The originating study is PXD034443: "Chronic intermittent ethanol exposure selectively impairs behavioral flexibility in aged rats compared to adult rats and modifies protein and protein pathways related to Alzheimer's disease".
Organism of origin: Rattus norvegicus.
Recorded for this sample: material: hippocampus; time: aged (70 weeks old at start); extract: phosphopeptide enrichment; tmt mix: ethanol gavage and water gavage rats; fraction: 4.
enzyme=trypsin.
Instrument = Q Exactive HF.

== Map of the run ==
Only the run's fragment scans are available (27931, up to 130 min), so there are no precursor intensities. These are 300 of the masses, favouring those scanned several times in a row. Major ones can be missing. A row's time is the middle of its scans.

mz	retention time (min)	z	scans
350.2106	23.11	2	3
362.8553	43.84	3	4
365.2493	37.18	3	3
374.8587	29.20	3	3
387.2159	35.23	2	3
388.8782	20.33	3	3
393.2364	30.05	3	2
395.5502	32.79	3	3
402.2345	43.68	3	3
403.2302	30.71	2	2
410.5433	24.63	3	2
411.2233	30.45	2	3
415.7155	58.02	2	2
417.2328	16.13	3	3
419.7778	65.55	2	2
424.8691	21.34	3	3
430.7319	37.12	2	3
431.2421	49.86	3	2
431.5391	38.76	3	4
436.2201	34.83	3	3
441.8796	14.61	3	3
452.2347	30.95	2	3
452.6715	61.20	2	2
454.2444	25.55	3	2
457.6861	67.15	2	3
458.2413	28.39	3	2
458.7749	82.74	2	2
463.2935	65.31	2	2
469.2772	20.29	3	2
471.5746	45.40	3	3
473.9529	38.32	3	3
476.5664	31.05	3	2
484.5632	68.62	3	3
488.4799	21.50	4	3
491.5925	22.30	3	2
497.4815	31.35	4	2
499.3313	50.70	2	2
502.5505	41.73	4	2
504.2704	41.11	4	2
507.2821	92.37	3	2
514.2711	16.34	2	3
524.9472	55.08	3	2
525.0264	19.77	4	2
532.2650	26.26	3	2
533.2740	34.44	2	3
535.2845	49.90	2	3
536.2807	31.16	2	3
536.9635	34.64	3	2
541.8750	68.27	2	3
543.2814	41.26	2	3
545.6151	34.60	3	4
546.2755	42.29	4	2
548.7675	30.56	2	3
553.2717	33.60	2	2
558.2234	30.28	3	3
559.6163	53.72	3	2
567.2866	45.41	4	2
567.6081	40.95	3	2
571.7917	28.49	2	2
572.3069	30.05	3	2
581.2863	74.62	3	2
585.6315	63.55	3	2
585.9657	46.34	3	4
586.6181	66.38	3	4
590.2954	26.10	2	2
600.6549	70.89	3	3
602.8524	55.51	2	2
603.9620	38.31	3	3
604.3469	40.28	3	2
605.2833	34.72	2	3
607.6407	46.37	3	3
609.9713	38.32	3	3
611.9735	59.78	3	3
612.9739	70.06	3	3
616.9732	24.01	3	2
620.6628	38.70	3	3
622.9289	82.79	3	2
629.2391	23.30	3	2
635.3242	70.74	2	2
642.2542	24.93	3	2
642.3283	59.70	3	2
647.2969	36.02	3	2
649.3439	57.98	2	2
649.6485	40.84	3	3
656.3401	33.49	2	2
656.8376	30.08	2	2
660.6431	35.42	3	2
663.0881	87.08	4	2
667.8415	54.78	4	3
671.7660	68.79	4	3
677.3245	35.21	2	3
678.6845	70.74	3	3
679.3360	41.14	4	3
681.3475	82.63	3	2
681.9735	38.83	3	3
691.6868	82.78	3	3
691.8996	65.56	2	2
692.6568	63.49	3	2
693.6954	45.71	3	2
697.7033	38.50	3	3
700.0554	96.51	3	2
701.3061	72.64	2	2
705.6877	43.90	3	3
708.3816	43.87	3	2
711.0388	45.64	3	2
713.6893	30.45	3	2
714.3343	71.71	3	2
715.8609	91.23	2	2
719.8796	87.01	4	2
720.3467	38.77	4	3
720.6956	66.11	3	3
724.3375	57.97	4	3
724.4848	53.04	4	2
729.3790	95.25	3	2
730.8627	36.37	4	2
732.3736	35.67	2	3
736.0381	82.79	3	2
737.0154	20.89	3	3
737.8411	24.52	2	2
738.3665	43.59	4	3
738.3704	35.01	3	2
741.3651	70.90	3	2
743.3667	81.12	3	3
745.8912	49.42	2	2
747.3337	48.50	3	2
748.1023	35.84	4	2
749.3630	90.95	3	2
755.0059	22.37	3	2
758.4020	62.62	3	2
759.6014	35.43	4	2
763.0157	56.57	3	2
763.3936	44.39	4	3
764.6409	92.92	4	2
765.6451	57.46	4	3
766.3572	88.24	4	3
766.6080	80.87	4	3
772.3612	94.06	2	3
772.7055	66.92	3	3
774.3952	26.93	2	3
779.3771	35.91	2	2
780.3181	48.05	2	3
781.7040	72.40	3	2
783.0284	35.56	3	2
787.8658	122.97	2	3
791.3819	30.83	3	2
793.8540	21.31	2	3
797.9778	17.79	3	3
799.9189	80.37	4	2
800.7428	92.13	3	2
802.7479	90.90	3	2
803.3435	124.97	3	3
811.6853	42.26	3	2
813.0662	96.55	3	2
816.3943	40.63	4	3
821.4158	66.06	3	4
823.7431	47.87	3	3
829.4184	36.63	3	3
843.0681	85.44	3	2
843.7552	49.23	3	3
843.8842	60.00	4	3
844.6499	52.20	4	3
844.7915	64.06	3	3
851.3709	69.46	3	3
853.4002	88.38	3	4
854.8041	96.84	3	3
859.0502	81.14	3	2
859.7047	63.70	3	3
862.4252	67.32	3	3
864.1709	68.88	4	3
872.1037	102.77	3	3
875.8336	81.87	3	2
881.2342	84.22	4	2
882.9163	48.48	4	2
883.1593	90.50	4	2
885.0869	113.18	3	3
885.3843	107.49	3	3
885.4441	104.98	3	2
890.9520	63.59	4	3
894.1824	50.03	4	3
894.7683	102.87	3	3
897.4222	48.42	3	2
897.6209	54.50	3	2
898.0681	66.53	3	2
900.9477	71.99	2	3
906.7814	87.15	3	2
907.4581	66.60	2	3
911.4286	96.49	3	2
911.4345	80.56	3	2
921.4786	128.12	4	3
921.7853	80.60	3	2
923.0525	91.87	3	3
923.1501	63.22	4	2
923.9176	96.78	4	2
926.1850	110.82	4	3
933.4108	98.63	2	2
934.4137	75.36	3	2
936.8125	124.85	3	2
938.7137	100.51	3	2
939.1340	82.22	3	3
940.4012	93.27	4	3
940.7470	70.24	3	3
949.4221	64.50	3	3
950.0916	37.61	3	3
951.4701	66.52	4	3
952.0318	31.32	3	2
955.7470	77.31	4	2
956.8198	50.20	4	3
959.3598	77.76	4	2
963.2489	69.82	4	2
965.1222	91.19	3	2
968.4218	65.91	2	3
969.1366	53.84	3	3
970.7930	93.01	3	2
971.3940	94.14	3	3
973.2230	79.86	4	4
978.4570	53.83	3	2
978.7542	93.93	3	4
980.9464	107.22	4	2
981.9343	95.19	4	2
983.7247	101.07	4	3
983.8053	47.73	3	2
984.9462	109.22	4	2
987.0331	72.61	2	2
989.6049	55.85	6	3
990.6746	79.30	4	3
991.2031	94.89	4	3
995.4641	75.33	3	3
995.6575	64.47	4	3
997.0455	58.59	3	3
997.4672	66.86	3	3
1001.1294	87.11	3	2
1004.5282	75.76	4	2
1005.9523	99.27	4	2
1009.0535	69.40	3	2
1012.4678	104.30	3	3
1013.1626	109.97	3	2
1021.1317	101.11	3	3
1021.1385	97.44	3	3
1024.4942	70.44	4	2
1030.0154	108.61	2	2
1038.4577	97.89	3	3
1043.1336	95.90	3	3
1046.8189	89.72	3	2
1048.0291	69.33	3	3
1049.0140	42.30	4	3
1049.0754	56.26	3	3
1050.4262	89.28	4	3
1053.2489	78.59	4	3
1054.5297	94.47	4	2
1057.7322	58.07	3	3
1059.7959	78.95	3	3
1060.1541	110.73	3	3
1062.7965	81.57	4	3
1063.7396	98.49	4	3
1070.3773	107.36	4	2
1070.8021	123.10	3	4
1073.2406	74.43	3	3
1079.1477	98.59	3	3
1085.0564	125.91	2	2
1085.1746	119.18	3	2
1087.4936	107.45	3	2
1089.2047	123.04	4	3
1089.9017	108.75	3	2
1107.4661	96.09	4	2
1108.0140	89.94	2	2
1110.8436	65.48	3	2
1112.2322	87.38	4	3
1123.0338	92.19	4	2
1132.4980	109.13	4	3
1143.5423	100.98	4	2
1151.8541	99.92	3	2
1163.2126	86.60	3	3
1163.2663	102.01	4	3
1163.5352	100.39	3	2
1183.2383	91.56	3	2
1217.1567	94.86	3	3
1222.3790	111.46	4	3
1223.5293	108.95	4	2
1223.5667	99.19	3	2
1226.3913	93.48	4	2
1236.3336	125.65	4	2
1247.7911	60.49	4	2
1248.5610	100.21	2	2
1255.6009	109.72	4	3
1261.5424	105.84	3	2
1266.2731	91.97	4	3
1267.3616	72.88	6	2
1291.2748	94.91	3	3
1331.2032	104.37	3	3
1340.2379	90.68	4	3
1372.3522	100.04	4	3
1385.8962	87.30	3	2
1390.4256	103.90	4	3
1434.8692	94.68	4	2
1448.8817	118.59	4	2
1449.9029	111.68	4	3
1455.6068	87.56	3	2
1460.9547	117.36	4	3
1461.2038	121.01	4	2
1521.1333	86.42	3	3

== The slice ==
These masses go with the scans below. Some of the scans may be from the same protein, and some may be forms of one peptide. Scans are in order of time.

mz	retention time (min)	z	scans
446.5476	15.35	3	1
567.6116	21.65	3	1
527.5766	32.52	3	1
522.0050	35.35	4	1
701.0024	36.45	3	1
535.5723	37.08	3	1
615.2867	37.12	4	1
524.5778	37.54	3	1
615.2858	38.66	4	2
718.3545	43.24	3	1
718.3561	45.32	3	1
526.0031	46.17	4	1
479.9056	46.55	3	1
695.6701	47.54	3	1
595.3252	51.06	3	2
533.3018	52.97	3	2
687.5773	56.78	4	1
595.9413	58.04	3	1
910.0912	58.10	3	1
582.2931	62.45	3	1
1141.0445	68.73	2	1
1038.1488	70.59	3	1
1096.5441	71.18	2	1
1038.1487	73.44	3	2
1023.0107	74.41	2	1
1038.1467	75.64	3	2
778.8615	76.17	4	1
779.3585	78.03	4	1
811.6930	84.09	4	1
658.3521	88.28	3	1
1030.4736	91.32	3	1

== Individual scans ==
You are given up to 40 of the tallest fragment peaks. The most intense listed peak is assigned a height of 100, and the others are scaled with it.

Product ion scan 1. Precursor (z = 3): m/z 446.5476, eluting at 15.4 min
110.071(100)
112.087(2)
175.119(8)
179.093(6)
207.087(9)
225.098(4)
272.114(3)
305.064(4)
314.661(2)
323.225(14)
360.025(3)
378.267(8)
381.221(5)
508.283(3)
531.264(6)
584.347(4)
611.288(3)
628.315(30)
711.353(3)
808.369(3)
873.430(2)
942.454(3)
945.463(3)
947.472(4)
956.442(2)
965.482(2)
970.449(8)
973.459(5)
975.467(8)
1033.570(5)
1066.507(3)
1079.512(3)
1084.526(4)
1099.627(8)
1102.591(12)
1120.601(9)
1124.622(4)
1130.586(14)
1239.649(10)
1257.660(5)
Best candidate: (tmtpro)-HST(ph)PGGNQR [0.65]; or (tmtpro)-HS(ph)TPGGNQR [0.30]
The doubt is over which residue is modified.
From: Ninjurin-2 (Ninj2, Q9JHE8)
Ions assigned, taking the likeliest candidate:
* 110.071 = imm. H
* 628.315 = y6
* 175.119 = y1
* 531.264 = y5
* 611.288 = y6-NH3
* 711.353 = y7-H3PO4
* 112.087 = imm. R-NH3
* 314.661 = y6++

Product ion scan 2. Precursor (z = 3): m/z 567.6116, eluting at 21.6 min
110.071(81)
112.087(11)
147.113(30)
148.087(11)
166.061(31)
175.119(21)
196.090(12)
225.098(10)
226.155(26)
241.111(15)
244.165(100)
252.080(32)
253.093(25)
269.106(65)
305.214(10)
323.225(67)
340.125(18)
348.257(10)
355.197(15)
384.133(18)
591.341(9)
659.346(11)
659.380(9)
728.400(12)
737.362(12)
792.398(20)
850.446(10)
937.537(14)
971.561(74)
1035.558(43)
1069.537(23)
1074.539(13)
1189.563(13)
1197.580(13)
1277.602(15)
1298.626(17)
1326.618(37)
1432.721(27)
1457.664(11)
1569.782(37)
Best candidate: MHDSHLSSEEPK(tmtpro) [0.30]
From: Excitatory amino acid transporter 2 (Slc1a2, P31596), if the peptide is right
Ions assigned:
* 110.071 = imm. H
* 269.106 = b2
* 1569.782 = y11
* 1432.721 = y10
* 384.133 = b3
* 340.125 = HDS internal
* 241.111 = a2
* 659.346 = y9++
* 305.214 = tag ion

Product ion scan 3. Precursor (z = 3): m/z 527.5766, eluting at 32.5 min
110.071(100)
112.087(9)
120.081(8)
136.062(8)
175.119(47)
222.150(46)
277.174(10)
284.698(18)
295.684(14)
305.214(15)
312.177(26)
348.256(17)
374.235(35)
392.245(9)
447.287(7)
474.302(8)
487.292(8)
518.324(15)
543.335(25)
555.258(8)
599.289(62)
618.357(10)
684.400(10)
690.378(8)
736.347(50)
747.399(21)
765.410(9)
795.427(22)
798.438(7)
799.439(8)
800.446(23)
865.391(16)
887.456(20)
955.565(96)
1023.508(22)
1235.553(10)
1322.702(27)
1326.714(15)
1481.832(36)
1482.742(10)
Best candidate: (tmtpro)-S(ph)PFEHSAEHR [0.99]
From: Chromodomain helicase DNA binding protein 1 (Predicted) (Chd1, A6KB55)
Ions assigned:
* 110.071 = imm. H
* 599.289 = y5
* 736.347 = y6
* 175.119 = y1
* 312.177 = y2
* 747.399 = b4-H3PO4
* 865.391 = y7
* 305.214 = tag ion
* 618.357 = b3-H3PO4
* 112.087 = imm. R-NH3
* 120.081 = imm. F
* 555.258 = y9++

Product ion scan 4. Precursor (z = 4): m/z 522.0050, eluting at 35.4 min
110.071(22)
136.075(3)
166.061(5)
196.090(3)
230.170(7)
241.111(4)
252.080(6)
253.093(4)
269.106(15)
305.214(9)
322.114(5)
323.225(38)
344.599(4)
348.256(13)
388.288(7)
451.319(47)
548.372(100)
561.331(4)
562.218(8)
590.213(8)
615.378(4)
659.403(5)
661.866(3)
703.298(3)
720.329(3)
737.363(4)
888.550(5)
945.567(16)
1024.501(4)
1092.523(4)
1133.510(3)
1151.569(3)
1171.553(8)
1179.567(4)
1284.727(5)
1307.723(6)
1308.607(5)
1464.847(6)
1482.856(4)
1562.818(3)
Best candidate: (tmtpro)-MHDS(ph)HLSSEEPK(tmtpro) [0.20]; or (tmtpro)-MHDSHLSS(ph)EEPK(tmtpro) [0.20]; or (tmtpro)-MHDSHLS(ph)SEEPK(tmtpro) [0.20]
The doubt is over which residue is modified.
From: Excitatory amino acid transporter 2 (Slc1a2, P31596), if the peptide is right
Ions assigned, taking the likeliest candidate:
* 548.372 = y2
* 451.319 = y1
* 110.071 = imm. H
* 305.214 = tag ion
* 659.403 = y3-H2O
* 253.093 = HD internal
* 720.329 = b10-H3PO4++

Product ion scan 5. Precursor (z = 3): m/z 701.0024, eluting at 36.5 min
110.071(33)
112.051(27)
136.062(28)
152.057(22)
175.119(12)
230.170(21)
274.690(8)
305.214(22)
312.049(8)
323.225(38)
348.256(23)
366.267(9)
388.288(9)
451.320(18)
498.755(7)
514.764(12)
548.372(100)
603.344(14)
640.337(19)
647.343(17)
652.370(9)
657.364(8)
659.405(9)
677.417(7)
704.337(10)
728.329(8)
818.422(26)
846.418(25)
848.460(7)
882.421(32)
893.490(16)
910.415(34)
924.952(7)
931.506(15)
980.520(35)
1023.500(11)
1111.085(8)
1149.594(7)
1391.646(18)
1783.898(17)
Best candidate: (tmtpro)-M(ox)HDS(ph)HLSSEEPK(tmtpro) [0.98]
From: Excitatory amino acid transporter 2 (Slc1a2, P31596)
Ions assigned:
* 548.372 = y2
* 980.520 = y6
* 910.415 = b5-H3PO4
* 110.071 = imm. H
* 305.214 = tag ion
* 640.337 = b3-CH4SO
* 451.320 = y1
* 893.490 = y5
* 1023.500 = b6-H3PO4
* 704.337 = b3
* 659.405 = y3-H2O
* 728.329 = b10-H3PO4++
* 274.690 = y2++
* 677.417 = y3

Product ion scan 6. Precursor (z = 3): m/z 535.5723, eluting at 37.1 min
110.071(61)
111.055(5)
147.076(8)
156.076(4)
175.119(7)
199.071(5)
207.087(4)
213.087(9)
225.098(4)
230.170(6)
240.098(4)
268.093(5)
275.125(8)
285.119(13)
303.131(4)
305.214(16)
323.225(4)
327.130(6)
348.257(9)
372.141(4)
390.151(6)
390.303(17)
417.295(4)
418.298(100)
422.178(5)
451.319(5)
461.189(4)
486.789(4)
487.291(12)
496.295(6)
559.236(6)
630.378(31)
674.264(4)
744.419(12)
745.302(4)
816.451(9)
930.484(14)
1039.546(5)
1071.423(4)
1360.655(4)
Best candidate: (tmtpro)-LPDNADHHS(ph)SQ [0.60]; or (tmtpro)-LPDNADHHSS(ph)Q [0.40]
The doubt is over which residue is modified.
From: Ecdysoneless cell cycle regulator (Ecd, D3ZA55)
Ions assigned, taking the likeliest candidate:
* 418.298 = b1
* 110.071 = imm. H
* 630.378 = b3
* 390.303 = a1
* 305.214 = tag ion
* 930.484 = b6
* 744.419 = b4
* 213.087 = PD internal
* 275.125 = HH internal
* 147.076 = y1
* 327.130 = PDN internal
* 390.151 = DHH internal
* 303.131 = y3-H3PO4
* 461.189 = ADHH internal
* 1360.655 = b10-H3PO4

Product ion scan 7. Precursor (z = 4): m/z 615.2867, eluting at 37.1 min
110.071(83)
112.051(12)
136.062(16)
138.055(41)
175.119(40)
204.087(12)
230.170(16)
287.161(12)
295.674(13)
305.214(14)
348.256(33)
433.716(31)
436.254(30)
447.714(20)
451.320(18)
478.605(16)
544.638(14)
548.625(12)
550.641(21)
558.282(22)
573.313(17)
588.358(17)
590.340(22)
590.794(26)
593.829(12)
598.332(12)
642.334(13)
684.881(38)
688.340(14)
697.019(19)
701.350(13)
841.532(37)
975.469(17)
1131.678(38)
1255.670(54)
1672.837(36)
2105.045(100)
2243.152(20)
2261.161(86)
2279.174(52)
Best candidate: (tmtpro)-MHDS(ph)HLS(ph)SEEPK(tmtpro)HR [0.90]; or (tmtpro)-MHDS(ph)HLSS(ph)EEPK(tmtpro)HR [0.10]
The doubt is over which residue is modified.
From: Excitatory amino acid transporter 2 (Slc1a2, P31596)
Ions assigned, taking the likeliest candidate:
* 110.071 = imm. H
* 1255.670 = y8-H3PO4
* 175.119 = y1
* 684.881 = y9-H3PO4++
* 841.532 = y4
* 436.254 = b1
* 590.794 = parent-H3PO4++++
* 447.714 = b5-H3PO4++
* 573.313 = b2
* 688.340 = b3
* 305.214 = tag ion
* 287.161 = b2++
* 593.829 = y7++

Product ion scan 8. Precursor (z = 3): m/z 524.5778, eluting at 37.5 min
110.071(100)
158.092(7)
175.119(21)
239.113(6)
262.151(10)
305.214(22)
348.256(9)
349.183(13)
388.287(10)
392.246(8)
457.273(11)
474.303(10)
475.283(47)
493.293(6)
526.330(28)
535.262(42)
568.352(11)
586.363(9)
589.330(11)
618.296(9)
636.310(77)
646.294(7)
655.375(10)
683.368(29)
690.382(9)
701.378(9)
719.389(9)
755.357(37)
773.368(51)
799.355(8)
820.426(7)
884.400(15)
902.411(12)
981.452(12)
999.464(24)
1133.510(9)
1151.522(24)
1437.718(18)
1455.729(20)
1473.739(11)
Best candidate: (tmtpro)-ST(ph)PEHTWSSR [0.95]
From: Chromodomain helicase DNA binding protein 1 (Predicted) (Chd1, A6KB55)
Ions assigned:
* 110.071 = imm. H
* 636.310 = y5
* 773.368 = y6
* 475.283 = b2-H3PO4
* 535.262 = y4
* 755.357 = y6-H2O
* 999.464 = y8
* 305.214 = tag ion
* 175.119 = y1
* 884.400 = y7-H2O
* 349.183 = y3
* 902.411 = y7
* 981.452 = y8-H2O
* 262.151 = y2
* 701.378 = b4-H3PO4
* 618.296 = y5-H2O
* 799.355 = b4
* 392.246 = b1
* 158.092 = y1-NH3
* 239.113 = HT internal

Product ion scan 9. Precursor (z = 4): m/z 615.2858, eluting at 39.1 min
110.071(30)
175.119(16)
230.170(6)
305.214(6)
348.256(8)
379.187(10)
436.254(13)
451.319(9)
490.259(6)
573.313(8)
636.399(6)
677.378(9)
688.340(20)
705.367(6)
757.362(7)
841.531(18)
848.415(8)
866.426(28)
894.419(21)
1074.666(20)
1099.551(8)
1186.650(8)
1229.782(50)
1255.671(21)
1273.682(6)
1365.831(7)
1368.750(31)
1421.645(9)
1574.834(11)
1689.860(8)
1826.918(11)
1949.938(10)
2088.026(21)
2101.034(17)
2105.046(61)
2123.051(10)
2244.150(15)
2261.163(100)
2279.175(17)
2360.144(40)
The same precursor as scan 7, but 2 min later. Shared peaks include that scan's b1, b2, b3, y1 and y4.
Best candidate: (tmtpro)-MHDS(ph)HLS(ph)SEEPK(tmtpro)HR [0.95]
From: Excitatory amino acid transporter 2 (Slc1a2, P31596)
Ions assigned:
* 1368.750 = y9-H3PO4
* 110.071 = imm. H
* 894.419 = b5-H3PO4
* 1255.671 = y8-H3PO4
* 688.340 = b3
* 841.531 = y4
* 175.119 = y1
* 436.254 = b1
* 379.187 = b4-H3PO4++
* 1186.650 = y7
* 573.313 = b2
* 757.362 = b4-H3PO4
* 305.214 = tag ion

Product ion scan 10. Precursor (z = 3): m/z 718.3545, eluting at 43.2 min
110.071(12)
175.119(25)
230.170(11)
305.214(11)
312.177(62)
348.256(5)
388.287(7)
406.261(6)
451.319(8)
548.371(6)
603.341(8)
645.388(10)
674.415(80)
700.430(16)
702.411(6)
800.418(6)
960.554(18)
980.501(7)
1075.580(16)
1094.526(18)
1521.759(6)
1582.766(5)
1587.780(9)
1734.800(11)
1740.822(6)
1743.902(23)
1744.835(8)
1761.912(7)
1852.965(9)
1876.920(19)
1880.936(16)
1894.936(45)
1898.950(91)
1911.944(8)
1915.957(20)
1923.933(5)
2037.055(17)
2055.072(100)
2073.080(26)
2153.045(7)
Best candidate: (tmtpro)-TQSVY(ph)DDTK(tmtpro)N(deam)HR [0.35]
From: Excitatory amino acid transporter 2 (Slc1a2, P31596), if the peptide is right
Ions assigned:
* 312.177 = y2
* 175.119 = y1
* 960.554 = y5
* 1075.580 = y6
* 110.071 = imm. H
* 305.214 = tag ion
* 603.341 = b3-H2O
* 2153.045 = parent
* 406.261 = b1
* 702.411 = b4-H2O

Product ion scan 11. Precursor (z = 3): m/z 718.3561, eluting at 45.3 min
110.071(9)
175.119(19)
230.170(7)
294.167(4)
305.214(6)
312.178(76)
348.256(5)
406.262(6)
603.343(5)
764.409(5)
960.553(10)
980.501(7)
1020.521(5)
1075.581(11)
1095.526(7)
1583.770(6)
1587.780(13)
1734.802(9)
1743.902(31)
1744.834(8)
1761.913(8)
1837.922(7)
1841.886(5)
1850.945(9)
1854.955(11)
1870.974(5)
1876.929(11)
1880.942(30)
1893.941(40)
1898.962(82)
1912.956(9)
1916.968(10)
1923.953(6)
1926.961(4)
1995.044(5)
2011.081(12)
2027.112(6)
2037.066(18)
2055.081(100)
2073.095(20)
Best candidate: unidentified

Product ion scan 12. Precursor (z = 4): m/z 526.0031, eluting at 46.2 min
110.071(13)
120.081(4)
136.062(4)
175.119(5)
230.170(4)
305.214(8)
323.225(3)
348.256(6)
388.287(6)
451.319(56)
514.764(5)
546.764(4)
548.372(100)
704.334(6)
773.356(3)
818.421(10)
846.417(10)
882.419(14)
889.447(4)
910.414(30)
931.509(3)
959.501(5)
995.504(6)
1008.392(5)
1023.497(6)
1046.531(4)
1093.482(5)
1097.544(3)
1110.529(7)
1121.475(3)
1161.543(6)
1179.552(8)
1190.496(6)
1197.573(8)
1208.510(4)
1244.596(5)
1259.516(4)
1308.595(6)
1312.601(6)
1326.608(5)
The same neutral mass as scan 5, in a different charge state, but 10 min later. The peaks in common include scan 5's b3, y1 and y2.
Best candidate: (tmtpro)-M(ox)HDS(ph)HLSSEEPK(tmtpro) [0.98]
From: Excitatory amino acid transporter 2 (Slc1a2, P31596)
Ions assigned:
* 548.372 = y2
* 451.319 = y1
* 910.414 = b5-H3PO4
* 110.071 = imm. H
* 305.214 = tag ion
* 1197.573 = b8-H3PO4
* 1110.529 = b7-H3PO4
* 1023.497 = b6-H3PO4
* 1190.496 = b7-H2O
* 704.334 = b3
* 1093.482 = a6
* 1008.392 = b5
* 1326.608 = b9-H3PO4
* 1208.510 = b7
* 1121.475 = b6
* 773.356 = b4-H3PO4

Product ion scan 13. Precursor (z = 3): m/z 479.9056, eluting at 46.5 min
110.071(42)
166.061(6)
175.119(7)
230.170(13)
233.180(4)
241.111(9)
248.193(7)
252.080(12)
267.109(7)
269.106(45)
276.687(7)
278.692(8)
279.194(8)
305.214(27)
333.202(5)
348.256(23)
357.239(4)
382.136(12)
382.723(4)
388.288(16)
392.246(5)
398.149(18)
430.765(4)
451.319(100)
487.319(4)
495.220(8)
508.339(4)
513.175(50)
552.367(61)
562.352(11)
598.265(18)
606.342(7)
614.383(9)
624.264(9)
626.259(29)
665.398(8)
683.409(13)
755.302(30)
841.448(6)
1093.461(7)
Best candidate: MHEDIEMTK(tmtpro) [0.99]
From: Excitatory amino acid transporter 2 (Slc1a2, P31596)
Ions assigned:
* 451.319 = y1
* 552.367 = y2
* 513.175 = b4
* 269.106 = b2
* 110.071 = imm. H
* 755.302 = b6
* 626.259 = b5
* 305.214 = tag ion
* 598.265 = a5
* 398.149 = b3
* 683.409 = y3
* 382.136 = HED internal
* 241.111 = a2
* 495.220 = HEDI internal
* 665.398 = y3-H2O
* 276.687 = y2++
* 267.109 = HE internal
* 333.202 = y3-H2O++

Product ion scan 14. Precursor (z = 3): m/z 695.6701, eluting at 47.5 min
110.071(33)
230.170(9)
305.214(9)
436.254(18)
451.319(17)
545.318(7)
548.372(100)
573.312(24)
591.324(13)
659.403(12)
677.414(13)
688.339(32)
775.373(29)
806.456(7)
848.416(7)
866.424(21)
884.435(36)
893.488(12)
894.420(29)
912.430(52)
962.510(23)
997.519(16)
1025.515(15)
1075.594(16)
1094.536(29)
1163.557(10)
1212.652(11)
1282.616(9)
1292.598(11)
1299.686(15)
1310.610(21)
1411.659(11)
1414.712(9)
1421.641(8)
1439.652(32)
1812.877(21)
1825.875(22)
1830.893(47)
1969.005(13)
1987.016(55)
Relative to scan 12, this peptide measures about 15.99 Da lighter. Recurring here: scan 12's y1 and y2. Moved by the same mass: scan 12's b3 to 688.339.
Best candidate: (tmtpro)-MHDSHLS(ph)SEEPK(tmtpro) [0.98]
From: Excitatory amino acid transporter 2 (Slc1a2, P31596)
Ions assigned:
* 548.372 = y2
* 912.430 = b5
* 884.435 = a5
* 110.071 = imm. H
* 1439.652 = b10-H3PO4
* 688.339 = b3
* 894.420 = b5-H2O
* 1094.536 = b7-H3PO4
* 775.373 = b4
* 573.312 = b2
* 962.510 = y6-H3PO4
* 436.254 = b1
* 451.319 = y1
* 997.519 = a6
* 1075.594 = y7-H3PO4
* 1025.515 = b6
* 1299.686 = y9-H3PO4
* 677.414 = y3
* 659.403 = y3-H2O
* 893.488 = y5
* 1212.652 = y8-H3PO4
* 1414.712 = y10-H3PO4
* 305.214 = tag ion
* 806.456 = y4
* 545.318 = a2

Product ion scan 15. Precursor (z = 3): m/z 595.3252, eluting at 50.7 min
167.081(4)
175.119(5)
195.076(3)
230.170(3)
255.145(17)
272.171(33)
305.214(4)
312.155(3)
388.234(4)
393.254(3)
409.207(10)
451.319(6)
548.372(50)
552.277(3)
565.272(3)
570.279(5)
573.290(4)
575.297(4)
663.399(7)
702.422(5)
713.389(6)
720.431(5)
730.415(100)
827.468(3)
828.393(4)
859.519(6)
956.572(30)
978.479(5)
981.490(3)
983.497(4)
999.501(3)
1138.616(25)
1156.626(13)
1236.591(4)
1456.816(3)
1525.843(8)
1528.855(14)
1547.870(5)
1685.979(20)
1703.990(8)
Best candidate: (tmtpro)-ERGT(ph)PPVDPK(tmtpro) [0.99]
From: Protein PRRC2A (Prrc2a, Q6MG48)
Ions assigned:
* 730.415 = b4-H3PO4
* 548.372 = y2
* 956.572 = y6
* 1138.616 = b8-H3PO4
* 409.207 = PPVD internal
* 663.399 = y3
* 451.319 = y1
* 859.519 = y5
* 828.393 = b4
* 1236.591 = b8
* 305.214 = tag ion
* 827.468 = b5-H3PO4
* 312.155 = PVD internal
* 552.277 = b7-H2O++

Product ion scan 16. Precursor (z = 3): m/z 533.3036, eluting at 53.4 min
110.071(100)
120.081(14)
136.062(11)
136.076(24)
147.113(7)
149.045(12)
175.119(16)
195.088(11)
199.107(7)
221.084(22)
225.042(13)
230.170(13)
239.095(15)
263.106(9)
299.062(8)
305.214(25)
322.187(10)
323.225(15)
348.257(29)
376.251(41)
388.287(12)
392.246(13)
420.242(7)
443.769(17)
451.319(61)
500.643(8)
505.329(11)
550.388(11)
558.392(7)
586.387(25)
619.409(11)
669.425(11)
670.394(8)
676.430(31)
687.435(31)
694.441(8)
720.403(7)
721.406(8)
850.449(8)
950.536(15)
Best candidate: (tmtpro)-APITHGS(ph)VK(tmtpro) [0.98]
From: Inactive tyrosine-protein kinase PEAK1 (Peak1, D4A563)
Ions assigned:
* 110.071 = imm. H
* 451.319 = y1
* 376.251 = b1
* 676.430 = y4-H3PO4
* 687.435 = b4
* 348.257 = a1
* 305.214 = tag ion
* 586.387 = b3
* 950.536 = b7-H3PO4
* 195.088 = HG internal
* 550.388 = y2
* 619.409 = y3-H3PO4
* 669.425 = b4-H2O
* 500.643 = parent-H3PO4+++
* 558.392 = a3

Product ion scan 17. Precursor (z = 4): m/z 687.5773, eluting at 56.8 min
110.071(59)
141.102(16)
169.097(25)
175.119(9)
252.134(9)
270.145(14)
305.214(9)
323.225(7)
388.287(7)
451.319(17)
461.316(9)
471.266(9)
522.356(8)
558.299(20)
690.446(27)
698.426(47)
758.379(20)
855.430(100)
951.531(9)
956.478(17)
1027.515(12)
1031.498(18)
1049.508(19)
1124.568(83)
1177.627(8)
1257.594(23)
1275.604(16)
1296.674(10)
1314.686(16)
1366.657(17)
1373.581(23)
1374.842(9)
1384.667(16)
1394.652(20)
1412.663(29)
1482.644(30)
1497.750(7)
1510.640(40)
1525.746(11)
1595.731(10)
Best candidate: (tmtpro)-RPAS(ph)PSS(ph)PEHLPATPAESPAQR [0.70]; or (tmtpro)-RPAS(ph)PS(ph)SPEHLPATPAESPAQR [0.20]
The doubt is over which residue is modified.
From: SDS3 homolog, SIN3A corepressor complex component (Suds3, M0RBT5)
Ions assigned, taking the likeliest candidate:
* 855.430 = y8
* 1124.568 = y11
* 110.071 = imm. H
* 698.426 = b4-H3PO4
* 1510.640 = b10
* 1482.644 = a10
* 1412.663 = b10-H3PO4
* 169.097 = PA internal
* 1373.581 = b9
* 558.299 = y5
* 758.379 = y7
* 1049.508 = b7-H3PO4
* 956.478 = y9
* 1275.604 = b9-H3PO4
* 141.102 = PA-CO internal
* 270.145 = PAT internal
* 1027.515 = y10
* 1525.746 = b11-H3PO4
* 175.119 = y1
* 471.266 = y4
* 305.214 = tag ion
* 461.316 = b1
* 252.134 = PAT-H2O internal

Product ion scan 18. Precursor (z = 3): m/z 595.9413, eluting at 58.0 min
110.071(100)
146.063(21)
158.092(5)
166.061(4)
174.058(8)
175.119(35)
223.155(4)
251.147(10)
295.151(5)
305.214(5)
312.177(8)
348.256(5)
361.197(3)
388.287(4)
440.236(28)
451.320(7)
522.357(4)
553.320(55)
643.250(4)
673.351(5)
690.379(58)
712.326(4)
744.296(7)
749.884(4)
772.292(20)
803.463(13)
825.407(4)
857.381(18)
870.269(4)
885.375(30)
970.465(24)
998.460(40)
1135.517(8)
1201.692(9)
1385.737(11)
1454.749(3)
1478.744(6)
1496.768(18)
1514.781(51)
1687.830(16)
Best candidate: (ac)-MES(ph)DREIIHLQHR [0.99]
From: Ninjurin-2 (Ninj2, Q9JHE8)
Ions assigned:
* 110.071 = imm. H
* 690.379 = y5
* 553.320 = y4
* 1514.781 = y12-H3PO4
* 998.460 = b8-H3PO4
* 175.119 = y1
* 885.375 = b7-H3PO4
* 440.236 = y3
* 146.063 = a1
* 772.292 = b6-H3PO4
* 803.463 = y6
* 1385.737 = y11-H3PO4
* 1201.692 = y9
* 1135.517 = b9-H3PO4
* 312.177 = y2
* 174.058 = b1
* 295.151 = y2-NH3
* 158.092 = y1-NH3
* 673.351 = y5-NH3
* 643.250 = b5-H3PO4
* 870.269 = b6

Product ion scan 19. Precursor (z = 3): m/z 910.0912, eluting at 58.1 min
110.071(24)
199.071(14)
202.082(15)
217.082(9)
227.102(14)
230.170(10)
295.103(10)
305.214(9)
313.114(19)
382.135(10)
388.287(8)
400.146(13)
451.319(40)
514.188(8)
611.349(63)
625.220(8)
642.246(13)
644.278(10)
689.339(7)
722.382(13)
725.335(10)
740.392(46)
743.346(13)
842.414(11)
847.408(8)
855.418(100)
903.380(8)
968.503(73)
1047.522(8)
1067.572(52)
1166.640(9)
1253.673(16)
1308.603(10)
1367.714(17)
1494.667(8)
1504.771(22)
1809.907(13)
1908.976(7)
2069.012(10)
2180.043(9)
Best candidate: ESNSNQC(cam)VYAAHNSVVIDEC(cam)K(tmtpro) [0.99]
From: Excitatory amino acid transporter 2 (Slc1a2, P31596)
Ions assigned:
* 855.418 = y4
* 968.503 = y5
* 611.349 = y2
* 1067.572 = y6
* 740.392 = y3
* 451.319 = y1
* 110.071 = imm. H
* 1504.771 = y10
* 313.114 = b3-H2O
* 1367.714 = y9
* 1253.673 = y8
* 202.082 = SN internal
* 199.071 = b2-H2O
* 1809.907 = y13
* 400.146 = b4-H2O
* 722.382 = y3-H2O
* 642.246 = b6-H2O
* 2069.012 = y15
* 1166.640 = y7
* 2180.043 = y16-NH3
* 217.082 = b2
* 305.214 = tag ion
* 514.188 = b5-H2O
* 1908.976 = y14

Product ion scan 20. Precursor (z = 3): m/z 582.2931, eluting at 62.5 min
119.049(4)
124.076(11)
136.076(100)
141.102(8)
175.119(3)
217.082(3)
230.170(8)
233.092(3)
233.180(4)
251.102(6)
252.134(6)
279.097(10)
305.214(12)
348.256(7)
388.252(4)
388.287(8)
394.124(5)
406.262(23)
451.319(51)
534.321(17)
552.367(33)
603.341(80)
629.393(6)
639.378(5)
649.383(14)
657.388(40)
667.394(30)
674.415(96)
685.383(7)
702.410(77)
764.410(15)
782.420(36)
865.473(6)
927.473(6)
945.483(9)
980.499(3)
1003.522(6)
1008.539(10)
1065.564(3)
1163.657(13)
Best candidate: (tmtpro)-TQS(ph)VYDDTK(tmtpro) [0.99]
From: Excitatory amino acid transporter 2 (Slc1a2, P31596)
Ions assigned:
* 136.076 = imm. Y
* 603.341 = b3-H3PO4
* 702.410 = b4-H3PO4
* 451.319 = y1
* 782.420 = y4
* 552.367 = y2
* 667.394 = y3
* 406.262 = b1
* 534.321 = b2
* 764.410 = y4-H2O
* 649.383 = y3-H2O
* 305.214 = tag ion
* 279.097 = YD internal
* 945.483 = y5
* 251.102 = YD-CO internal
* 927.473 = y5-H2O
* 865.473 = b5-H3PO4
* 394.124 = YDD internal
* 980.499 = b6-H3PO4
* 217.082 = DT internal

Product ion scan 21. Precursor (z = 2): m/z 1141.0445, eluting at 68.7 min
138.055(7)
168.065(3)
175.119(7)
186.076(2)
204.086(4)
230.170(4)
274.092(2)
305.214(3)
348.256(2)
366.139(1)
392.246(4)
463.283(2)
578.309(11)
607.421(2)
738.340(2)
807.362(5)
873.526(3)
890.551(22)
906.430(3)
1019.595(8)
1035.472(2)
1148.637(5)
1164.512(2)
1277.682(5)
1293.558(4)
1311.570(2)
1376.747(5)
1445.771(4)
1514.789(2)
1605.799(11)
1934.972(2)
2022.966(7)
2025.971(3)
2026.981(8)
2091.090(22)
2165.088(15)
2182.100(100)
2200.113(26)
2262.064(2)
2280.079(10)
Best candidate: (tmtpro)-SADC(cam)S(ph)VEEEPWK(tmtpro)R [0.99]
From: Excitatory amino acid transporter 2 (Slc1a2, P31596)
Ions assigned:
* 890.551 = y4
* 578.309 = b3
* 1605.799 = y10-H3PO4
* 1019.595 = y5
* 175.119 = y1
* 1376.747 = y8
* 1148.637 = y6
* 807.362 = b5-H3PO4
* 1277.682 = y7
* 1293.558 = b9-H3PO4
* 1445.771 = y9-H3PO4
* 392.246 = b1
* 906.430 = b6-H3PO4
* 305.214 = tag ion
* 873.526 = y4-NH3
* 738.340 = b4
* 463.283 = b2
* 1164.512 = b8-H3PO4
* 1035.472 = b7-H3PO4
* 607.421 = y2

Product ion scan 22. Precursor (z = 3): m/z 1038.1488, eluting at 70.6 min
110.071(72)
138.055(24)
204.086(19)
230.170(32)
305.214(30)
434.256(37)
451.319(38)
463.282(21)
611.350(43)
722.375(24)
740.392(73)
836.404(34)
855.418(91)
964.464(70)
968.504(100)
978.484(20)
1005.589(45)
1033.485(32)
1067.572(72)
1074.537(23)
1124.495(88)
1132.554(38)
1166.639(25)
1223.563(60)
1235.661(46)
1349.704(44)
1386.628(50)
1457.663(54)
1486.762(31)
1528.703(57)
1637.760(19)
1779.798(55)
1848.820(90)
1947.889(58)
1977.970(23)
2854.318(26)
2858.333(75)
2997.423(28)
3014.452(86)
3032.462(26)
Compared with scan 19, the neutral mass is about 384.17 Da heavier. Recurring here: scan 19's y1, y2, y3, y4, y5, y6 and y7.
Best candidate: (tmtpro)-ESNSNQC(cam)VYAAHNS(ph)VVIDEC(cam)K(tmtpro) [0.99]
From: Excitatory amino acid transporter 2 (Slc1a2, P31596)
Ions assigned:
* 968.504 = y5
* 855.418 = y4
* 1848.820 = b14-H3PO4
* 1124.495 = b7
* 740.392 = y3
* 110.071 = imm. H
* 1067.572 = y6
* 964.464 = b6
* 1223.563 = b8
* 1947.889 = b15-H3PO4
* 1528.703 = b11
* 1779.798 = b13
* 1457.663 = b10
* 1386.628 = b9
* 1235.661 = y8-H3PO4
* 1349.704 = y9-H3PO4
* 611.350 = y2
* 451.319 = y1
* 434.256 = b1
* 836.404 = b5
* 1486.762 = y10-H3PO4
* 305.214 = tag ion
* 1166.639 = y7
* 1637.760 = y11-H2O

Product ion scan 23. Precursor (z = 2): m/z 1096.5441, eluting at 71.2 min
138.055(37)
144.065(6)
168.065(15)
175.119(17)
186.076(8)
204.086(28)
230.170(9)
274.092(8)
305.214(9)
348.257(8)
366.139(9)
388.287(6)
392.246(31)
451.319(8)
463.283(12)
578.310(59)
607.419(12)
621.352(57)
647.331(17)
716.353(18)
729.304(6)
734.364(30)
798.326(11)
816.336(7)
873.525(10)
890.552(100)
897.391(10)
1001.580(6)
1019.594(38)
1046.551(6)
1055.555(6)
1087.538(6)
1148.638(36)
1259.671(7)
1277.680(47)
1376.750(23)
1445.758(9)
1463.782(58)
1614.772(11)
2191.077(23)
Against scan 21, the neutral mass is about 89.00 Da lighter. Recurring here: scan 21's b3, y1, y2, y4, y5, y6, y7 and y8.
Best candidate: (tmtpro)-SADC(triox)SVEEEPWK(tmtpro)R [0.90]
From: Excitatory amino acid transporter 2 (Slc1a2, P31596)
Ions assigned:
* 890.552 = y4
* 578.310 = b3
* 1463.782 = y9
* 1277.680 = y7
* 1019.594 = y5
* 1148.638 = y6
* 392.246 = b1
* 1376.750 = y8
* 175.119 = y1
* 607.419 = y2
* 463.283 = b2
* 798.326 = b5-H2O
* 1614.772 = y10
* 897.391 = b6-H2O
* 873.525 = y4-NH3
* 305.214 = tag ion
* 1445.758 = y9-H2O
* 816.336 = b5
* 1259.671 = y7-H2O
* 729.304 = b4
* 1001.580 = y5-H2O
* 1087.538 = parent-H2O++

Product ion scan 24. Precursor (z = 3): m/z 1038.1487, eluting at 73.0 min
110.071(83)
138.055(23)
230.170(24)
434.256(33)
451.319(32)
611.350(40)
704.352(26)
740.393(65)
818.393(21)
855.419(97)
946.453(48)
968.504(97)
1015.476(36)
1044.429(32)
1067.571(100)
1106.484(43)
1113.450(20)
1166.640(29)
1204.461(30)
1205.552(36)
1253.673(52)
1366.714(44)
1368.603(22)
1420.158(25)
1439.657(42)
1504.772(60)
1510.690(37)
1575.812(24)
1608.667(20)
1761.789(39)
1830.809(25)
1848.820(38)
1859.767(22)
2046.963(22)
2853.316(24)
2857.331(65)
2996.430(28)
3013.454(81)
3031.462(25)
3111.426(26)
Same precursor as scan 22, but 2 min later. A modification may sit on another residue here, which would move the fragments between the two sites. The peaks in common include that scan's b1, y1, y2, y3, y4, y5, y6 and y7.
Best candidate: (tmtpro)-ES(ph)NSNQC(cam)VYAAHNSVVIDEC(cam)K(tmtpro) [0.55]; or (tmtpro)-ESNS(ph)NQC(cam)VYAAHNSVVIDEC(cam)K(tmtpro) [0.45]
The doubt is over which residue is modified.
From: Excitatory amino acid transporter 2 (Slc1a2, P31596)
Ions assigned, taking the likeliest candidate:
* 1067.571 = y6
* 968.504 = y5
* 855.419 = y4
* 110.071 = imm. H
* 740.393 = y3
* 1504.772 = y10
* 1253.673 = y8
* 946.453 = b6-H3PO4
* 1106.484 = b7-H3PO4
* 1439.657 = b10-H3PO4
* 611.350 = y2
* 1761.789 = b13-H3PO4
* 1848.820 = b14-H3PO4
* 1510.690 = b11-H3PO4
* 1205.552 = b8-H3PO4
* 434.256 = b1
* 1044.429 = b6
* 451.319 = y1
* 1204.461 = b7
* 1166.640 = y7
* 704.352 = b4-H3PO4
* 1575.812 = y11
* 1859.767 = b13
* 2046.963 = b16-H3PO4
* 818.393 = b5-H3PO4
* 1608.667 = b11

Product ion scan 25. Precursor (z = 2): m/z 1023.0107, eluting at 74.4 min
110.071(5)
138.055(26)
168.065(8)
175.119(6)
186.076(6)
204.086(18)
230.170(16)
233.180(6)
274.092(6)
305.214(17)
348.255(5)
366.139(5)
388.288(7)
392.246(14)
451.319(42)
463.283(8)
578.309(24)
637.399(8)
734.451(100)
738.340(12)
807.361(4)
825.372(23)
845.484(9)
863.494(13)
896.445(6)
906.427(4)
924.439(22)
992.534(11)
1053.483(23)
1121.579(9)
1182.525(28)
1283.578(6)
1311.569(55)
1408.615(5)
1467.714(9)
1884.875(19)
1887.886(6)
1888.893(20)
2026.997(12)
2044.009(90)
Compared with scan 23, the neutral mass is about 147.07 Da lighter. Recurring here: that scan's b1, b2 and b3. Moved by the same mass: that scan's y10 to 1467.714 (y9 here).
Best candidate: (tmtpro)-SADC(cam)SVEEEPWK(tmtpro) [0.99]
From: Excitatory amino acid transporter 2 (Slc1a2, P31596)
Ions assigned:
* 734.451 = y3
* 1311.569 = b9
* 451.319 = y1
* 1182.525 = b8
* 578.309 = b3
* 825.372 = b5
* 1053.483 = b7
* 924.439 = b6
* 305.214 = tag ion
* 392.246 = b1
* 863.494 = y4
* 738.340 = b4
* 992.534 = y5
* 1121.579 = y6
* 845.484 = y4-H2O
* 1467.714 = y9
* 463.283 = b2
* 637.399 = y2
* 1283.578 = a9
* 896.445 = a6
* 1408.615 = b10
* 906.427 = b6-H2O
* 807.361 = b5-H2O

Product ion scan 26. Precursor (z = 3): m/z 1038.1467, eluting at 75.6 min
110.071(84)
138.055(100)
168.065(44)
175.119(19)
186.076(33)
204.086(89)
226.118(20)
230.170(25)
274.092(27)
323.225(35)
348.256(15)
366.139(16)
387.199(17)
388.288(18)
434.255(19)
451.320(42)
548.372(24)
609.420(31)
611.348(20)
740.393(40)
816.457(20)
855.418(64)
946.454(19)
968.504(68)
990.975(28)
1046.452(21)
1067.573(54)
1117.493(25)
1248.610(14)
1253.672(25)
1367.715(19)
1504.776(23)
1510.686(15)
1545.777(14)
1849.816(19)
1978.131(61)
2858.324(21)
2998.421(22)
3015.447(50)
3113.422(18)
Same precursor as scan 22, but 5 min later. A modification may sit on another residue here, which would move the fragments between the two sites. Shared peaks include that scan's b1, y1, y2, y3, y4, y5 and y6.
Best candidate: (tmtpro)-ES(ph)NSNQC(cam)VYAAHNSVVIDEC(cam)K(tmtpro) [0.55]; or (tmtpro)-ESNS(ph)NQC(cam)VYAAHNSVVIDEC(cam)K(tmtpro) [0.45]
The doubt is over which residue is modified.
From: Excitatory amino acid transporter 2 (Slc1a2, P31596)
Ions assigned, taking the likeliest candidate:
* 110.071 = imm. H
* 968.504 = y5
* 855.418 = y4
* 1067.573 = y6
* 451.320 = y1
* 740.393 = y3
* 1253.672 = y8
* 1504.776 = y10
* 611.348 = y2
* 434.255 = b1
* 1367.715 = y9
* 946.454 = b6-H3PO4
* 1510.686 = b11-H3PO4

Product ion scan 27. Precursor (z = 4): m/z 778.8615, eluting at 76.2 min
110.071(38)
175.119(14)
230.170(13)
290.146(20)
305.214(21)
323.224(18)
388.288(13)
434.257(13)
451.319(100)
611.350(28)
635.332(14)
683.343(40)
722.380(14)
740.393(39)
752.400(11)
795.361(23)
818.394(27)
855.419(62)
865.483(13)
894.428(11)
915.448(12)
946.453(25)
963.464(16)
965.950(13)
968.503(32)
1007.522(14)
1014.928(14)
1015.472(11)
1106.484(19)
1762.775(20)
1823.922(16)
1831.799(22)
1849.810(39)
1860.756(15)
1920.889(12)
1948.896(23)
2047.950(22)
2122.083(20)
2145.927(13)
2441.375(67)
The same neutral mass as scan 22, in a different charge state, but 6 min later. A modification may sit on another residue here, which would move the fragments between the two sites. Shared peaks include that scan's b1, y1, y2, y3, y4 and y5.
Best candidate: (tmtpro)-ESNS(ph)NQC(cam)VYAAHNSVVIDEC(cam)K(tmtpro) [0.90]
From: Excitatory amino acid transporter 2 (Slc1a2, P31596)
Ions assigned:
* 451.319 = y1
* 855.419 = y4
* 740.393 = y3
* 110.071 = imm. H
* 968.503 = y5
* 611.350 = y2
* 818.394 = b5-H3PO4
* 946.453 = b6-H3PO4
* 305.214 = tag ion
* 1106.484 = b7-H3PO4
* 722.380 = y3-H2O
* 1014.928 = b15-NH3++
* 635.332 = b3
* 434.257 = b1

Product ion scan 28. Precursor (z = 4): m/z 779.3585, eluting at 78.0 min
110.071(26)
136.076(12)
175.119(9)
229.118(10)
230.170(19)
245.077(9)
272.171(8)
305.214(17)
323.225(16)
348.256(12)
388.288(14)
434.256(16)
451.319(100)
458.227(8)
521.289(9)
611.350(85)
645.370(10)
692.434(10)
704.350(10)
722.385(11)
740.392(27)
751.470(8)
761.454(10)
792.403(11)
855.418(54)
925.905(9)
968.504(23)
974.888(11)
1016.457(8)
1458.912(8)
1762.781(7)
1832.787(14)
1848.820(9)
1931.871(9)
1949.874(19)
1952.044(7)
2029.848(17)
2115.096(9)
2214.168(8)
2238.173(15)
Best candidate: (tmtpro)-ESNS(ph)NQC(cam)VYAAHNSVVIDEC(cam)K(tmtpro) with an M+2 precursor [0.50]; or (tmtpro)-ESNSNQC(cam)VYAAHNS(ph)VVIDEC(cam)K(tmtpro) with an M+2 precursor [0.15]; or (tmtpro)-ESNSNQC(cam)VY(ph)AAHN(deam)SVVIDEC(cam)K(tmtpro) with an M+1 precursor [0.10]; or (tmtpro)-ESNSN(deam)QC(cam)VY(ph)AAHNSVVIDEC(cam)K(tmtpro) with an M+1 precursor [0.10]
From: Excitatory amino acid transporter 2 (Slc1a2, P31596)
Ions assigned, taking the likeliest candidate:
* 451.319 = y1
* 611.350 = y2
* 855.418 = y4
* 740.392 = y3
* 110.071 = imm. H
* 968.504 = y5
* 305.214 = tag ion
* 434.256 = b1
* 136.076 = imm. Y
* 722.385 = y3-H2O
* 704.350 = b4-H3PO4
* 229.118 = ID internal
* 1848.820 = b14-H3PO4
* 245.077 = DE internal
* 521.289 = b2

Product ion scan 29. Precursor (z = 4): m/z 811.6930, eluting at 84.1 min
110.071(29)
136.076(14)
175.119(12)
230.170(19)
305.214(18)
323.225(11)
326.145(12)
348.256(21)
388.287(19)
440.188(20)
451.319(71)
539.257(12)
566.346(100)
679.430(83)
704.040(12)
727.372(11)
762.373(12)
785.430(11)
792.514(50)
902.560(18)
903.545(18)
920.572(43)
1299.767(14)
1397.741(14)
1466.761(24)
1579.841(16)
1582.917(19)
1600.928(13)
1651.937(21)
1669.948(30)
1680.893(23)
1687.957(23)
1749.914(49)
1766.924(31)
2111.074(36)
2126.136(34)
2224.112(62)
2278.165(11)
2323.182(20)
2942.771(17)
Best candidate: (tmtpro)-K(tmtpro)DS(ph)LGAHSITSPGGNNVQLIDK(tmtpro) [0.85]
From: SEC14-like protein 1 (Sec14l1, A6HL08)
Ions assigned:
* 566.346 = y2
* 679.430 = y3
* 451.319 = y1
* 792.514 = y4
* 920.572 = y5
* 2111.074 = b15
* 110.071 = imm. H
* 1466.761 = b8-H2O
* 1680.893 = b10-H2O
* 1687.957 = b11-H3PO4
* 440.188 = PGGNN internal
* 903.545 = y5-NH3
* 305.214 = tag ion
* 902.560 = y5-H2O
* 1579.841 = b9-H2O
* 1397.741 = b7
* 1299.767 = b7-H3PO4
* 1600.928 = b10-H3PO4
* 326.145 = PGGN internal
* 539.257 = PGGNNV internal

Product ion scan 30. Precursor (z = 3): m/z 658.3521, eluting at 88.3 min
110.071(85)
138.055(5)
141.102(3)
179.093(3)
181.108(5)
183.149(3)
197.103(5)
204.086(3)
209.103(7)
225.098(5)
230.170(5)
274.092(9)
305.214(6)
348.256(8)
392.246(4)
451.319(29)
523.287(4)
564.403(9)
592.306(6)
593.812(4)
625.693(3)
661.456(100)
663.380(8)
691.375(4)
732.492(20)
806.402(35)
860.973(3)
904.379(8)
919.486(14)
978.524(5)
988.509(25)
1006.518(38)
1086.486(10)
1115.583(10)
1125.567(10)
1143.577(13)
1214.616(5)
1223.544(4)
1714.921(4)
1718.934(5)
Best candidate: (tmtpro)-SMS(ph)VDLSHAPLK(tmtpro) [0.99]
From: Similar to CG31653-PA, isoform CRA_a (Bltp3b, A6IFS5)
Ions assigned:
* 661.456 = y3
* 110.071 = imm. H
* 1006.518 = b7-H3PO4
* 806.402 = b5-H3PO4
* 451.319 = y1
* 732.492 = y4
* 919.486 = b6-H3PO4
* 1143.577 = b8-H3PO4
* 1086.486 = b7-H2O
* 564.403 = y2
* 904.379 = b5
* 209.103 = HA internal
* 305.214 = tag ion
* 592.306 = b3-H3PO4
* 181.108 = HA-CO internal
* 197.103 = SH-CO internal
* 1214.616 = b9-H3PO4
* 225.098 = SH internal
* 691.375 = b4-H3PO4
* 523.287 = b2
* 1223.544 = b8-H2O
* 392.246 = b1
* 625.693 = parent-H3PO4+++

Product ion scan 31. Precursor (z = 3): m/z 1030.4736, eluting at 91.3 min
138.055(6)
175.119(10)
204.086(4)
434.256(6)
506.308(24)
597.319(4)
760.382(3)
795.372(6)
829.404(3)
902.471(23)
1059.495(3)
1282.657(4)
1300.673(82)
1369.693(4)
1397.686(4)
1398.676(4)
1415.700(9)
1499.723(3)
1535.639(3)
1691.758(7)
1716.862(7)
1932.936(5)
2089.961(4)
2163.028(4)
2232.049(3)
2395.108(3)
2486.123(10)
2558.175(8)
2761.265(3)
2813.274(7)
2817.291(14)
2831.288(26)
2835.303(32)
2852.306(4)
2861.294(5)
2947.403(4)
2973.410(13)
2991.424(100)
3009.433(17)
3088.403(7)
Best candidate: (tmtpro)-EYYSTESES(ph)LTN(deam)GGQRPPSDAFLR [0.90]
From: Similar to CG31653-PA, isoform CRA_a (Bltp3b, A6IFS5)
Ions assigned:
* 1300.673 = y12
* 506.308 = y4
* 902.471 = y8
* 2817.291 = b23-H3PO4
* 2486.123 = b20-H3PO4
* 175.119 = y1
* 1415.700 = y13
* 2558.175 = y23-H3PO4
* 1691.758 = b12-H3PO4
* 434.256 = b1
* 597.319 = b2
* 2089.961 = b16-H3PO4
* 1398.676 = y13-NH3
* 1397.686 = y13-H2O
* 1282.657 = y12-H2O
* 2232.049 = y21-H3PO4
* 829.404 = b4-H2O
* 760.382 = b3
* 2395.108 = y22-H3PO4
* 1499.723 = y14-NH3
* 1059.495 = b6-H2O

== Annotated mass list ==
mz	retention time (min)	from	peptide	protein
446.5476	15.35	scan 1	(tmtpro)-HST(ph)PGGNQR (site uncertain)	Ninj2
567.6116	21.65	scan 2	MHDSHLSSEEPK(tmtpro) (only a guess)	Slc1a2, if the peptide is right
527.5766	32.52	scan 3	(tmtpro)-S(ph)PFEHSAEHR	Chd1
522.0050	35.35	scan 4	(tmtpro)-MHDS(ph)HLSSEEPK(tmtpro) (only a guess)	Slc1a2, if the peptide is right
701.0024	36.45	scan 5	(tmtpro)-M(ox)HDS(ph)HLSSEEPK(tmtpro)	Slc1a2
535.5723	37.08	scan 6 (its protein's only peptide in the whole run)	(tmtpro)-LPDNADHHS(ph)SQ (site uncertain)	Ecd (rests on one peptide)
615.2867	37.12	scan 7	(tmtpro)-MHDS(ph)HLS(ph)SEEPK(tmtpro)HR (site uncertain)	Slc1a2
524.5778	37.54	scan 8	(tmtpro)-ST(ph)PEHTWSSR	Chd1
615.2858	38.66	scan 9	(tmtpro)-MHDS(ph)HLS(ph)SEEPK(tmtpro)HR	Slc1a2
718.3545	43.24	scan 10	(tmtpro)-TQSVY(ph)DDTK(tmtpro)N(deam)HR (only a guess)	Slc1a2, if the peptide is right
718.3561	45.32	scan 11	unlabelled	-
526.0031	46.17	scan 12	(tmtpro)-M(ox)HDS(ph)HLSSEEPK(tmtpro)	Slc1a2
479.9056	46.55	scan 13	MHEDIEMTK(tmtpro)	Slc1a2
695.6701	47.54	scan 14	(tmtpro)-MHDSHLS(ph)SEEPK(tmtpro)	Slc1a2
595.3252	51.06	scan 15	(tmtpro)-ERGT(ph)PPVDPK(tmtpro)	Prrc2a
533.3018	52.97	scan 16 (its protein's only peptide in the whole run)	(tmtpro)-APITHGS(ph)VK(tmtpro)	Peak1 (rests on one peptide)
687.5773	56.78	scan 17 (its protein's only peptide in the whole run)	(tmtpro)-RPAS(ph)PSS(ph)PEHLPATPAESPAQR (site uncertain)	Suds3 (rests on one peptide)
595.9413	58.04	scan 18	(ac)-MES(ph)DREIIHLQHR	Ninj2
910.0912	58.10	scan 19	ESNSNQC(cam)VYAAHNSVVIDEC(cam)K(tmtpro)	Slc1a2
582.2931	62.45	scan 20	(tmtpro)-TQS(ph)VYDDTK(tmtpro)	Slc1a2
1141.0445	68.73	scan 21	(tmtpro)-SADC(cam)S(ph)VEEEPWK(tmtpro)R	Slc1a2
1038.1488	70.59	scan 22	(tmtpro)-ESNSNQC(cam)VYAAHNS(ph)VVIDEC(cam)K(tmtpro)	Slc1a2
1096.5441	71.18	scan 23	(tmtpro)-SADC(triox)SVEEEPWK(tmtpro)R	Slc1a2
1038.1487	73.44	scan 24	(tmtpro)-ES(ph)NSNQC(cam)VYAAHNSVVIDEC(cam)K(tmtpro) (site uncertain)	Slc1a2
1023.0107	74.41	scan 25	(tmtpro)-SADC(cam)SVEEEPWK(tmtpro)	Slc1a2
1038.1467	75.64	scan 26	(tmtpro)-ES(ph)NSNQC(cam)VYAAHNSVVIDEC(cam)K(tmtpro) (site uncertain)	Slc1a2
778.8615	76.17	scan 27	(tmtpro)-ESNS(ph)NQC(cam)VYAAHNSVVIDEC(cam)K(tmtpro)	Slc1a2
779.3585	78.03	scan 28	(tmtpro)-ESNS(ph)NQC(cam)VYAAHNSVVIDEC(cam)K(tmtpro) with an M+2 precursor (modification uncertain)	Slc1a2
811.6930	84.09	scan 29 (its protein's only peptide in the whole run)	(tmtpro)-K(tmtpro)DS(ph)LGAHSITSPGGNNVQLIDK(tmtpro)	Sec14l1 (rests on one peptide)
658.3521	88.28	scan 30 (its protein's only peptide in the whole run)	(tmtpro)-SMS(ph)VDLSHAPLK(tmtpro)	Bltp3b (rests on one peptide)
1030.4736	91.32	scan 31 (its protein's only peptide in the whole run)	(tmtpro)-EYYSTESES(ph)LTN(deam)GGQRPPSDAFLR	Bltp3b (rests on one peptide)

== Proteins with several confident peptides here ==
- Scans 1 and 18: 2 peptides of Ninjurin-2 (Ninj2, Q9JHE8). These scans cover residues 1-22 of its 144 residues.
- Scans 3 and 8: 2 peptides of Chromodomain helicase DNA binding protein 1 (Predicted) (Chd1, A6KB55). These scans cover residues 1690-1709 of its 1711 residues.
- Scans 5, 7, 9, 12, 13, 14, 19, 20, 21, 22, 23, 24, 25, 26, 27 and 28: 7 peptides of Excitatory amino acid transporter 2 (Slc1a2, P31596). These scans cover residues 18-31, 509-526, 530-550 and 559-571 of its 573 residues. Scans 2, 4 and 10 may belong here too.
- Scans 30 and 31: 2 peptides of Similar to CG31653-PA, isoform CRA_a (Bltp3b, A6IFS5). These scans cover residues 771-794 and 932-943 of its 1467 residues.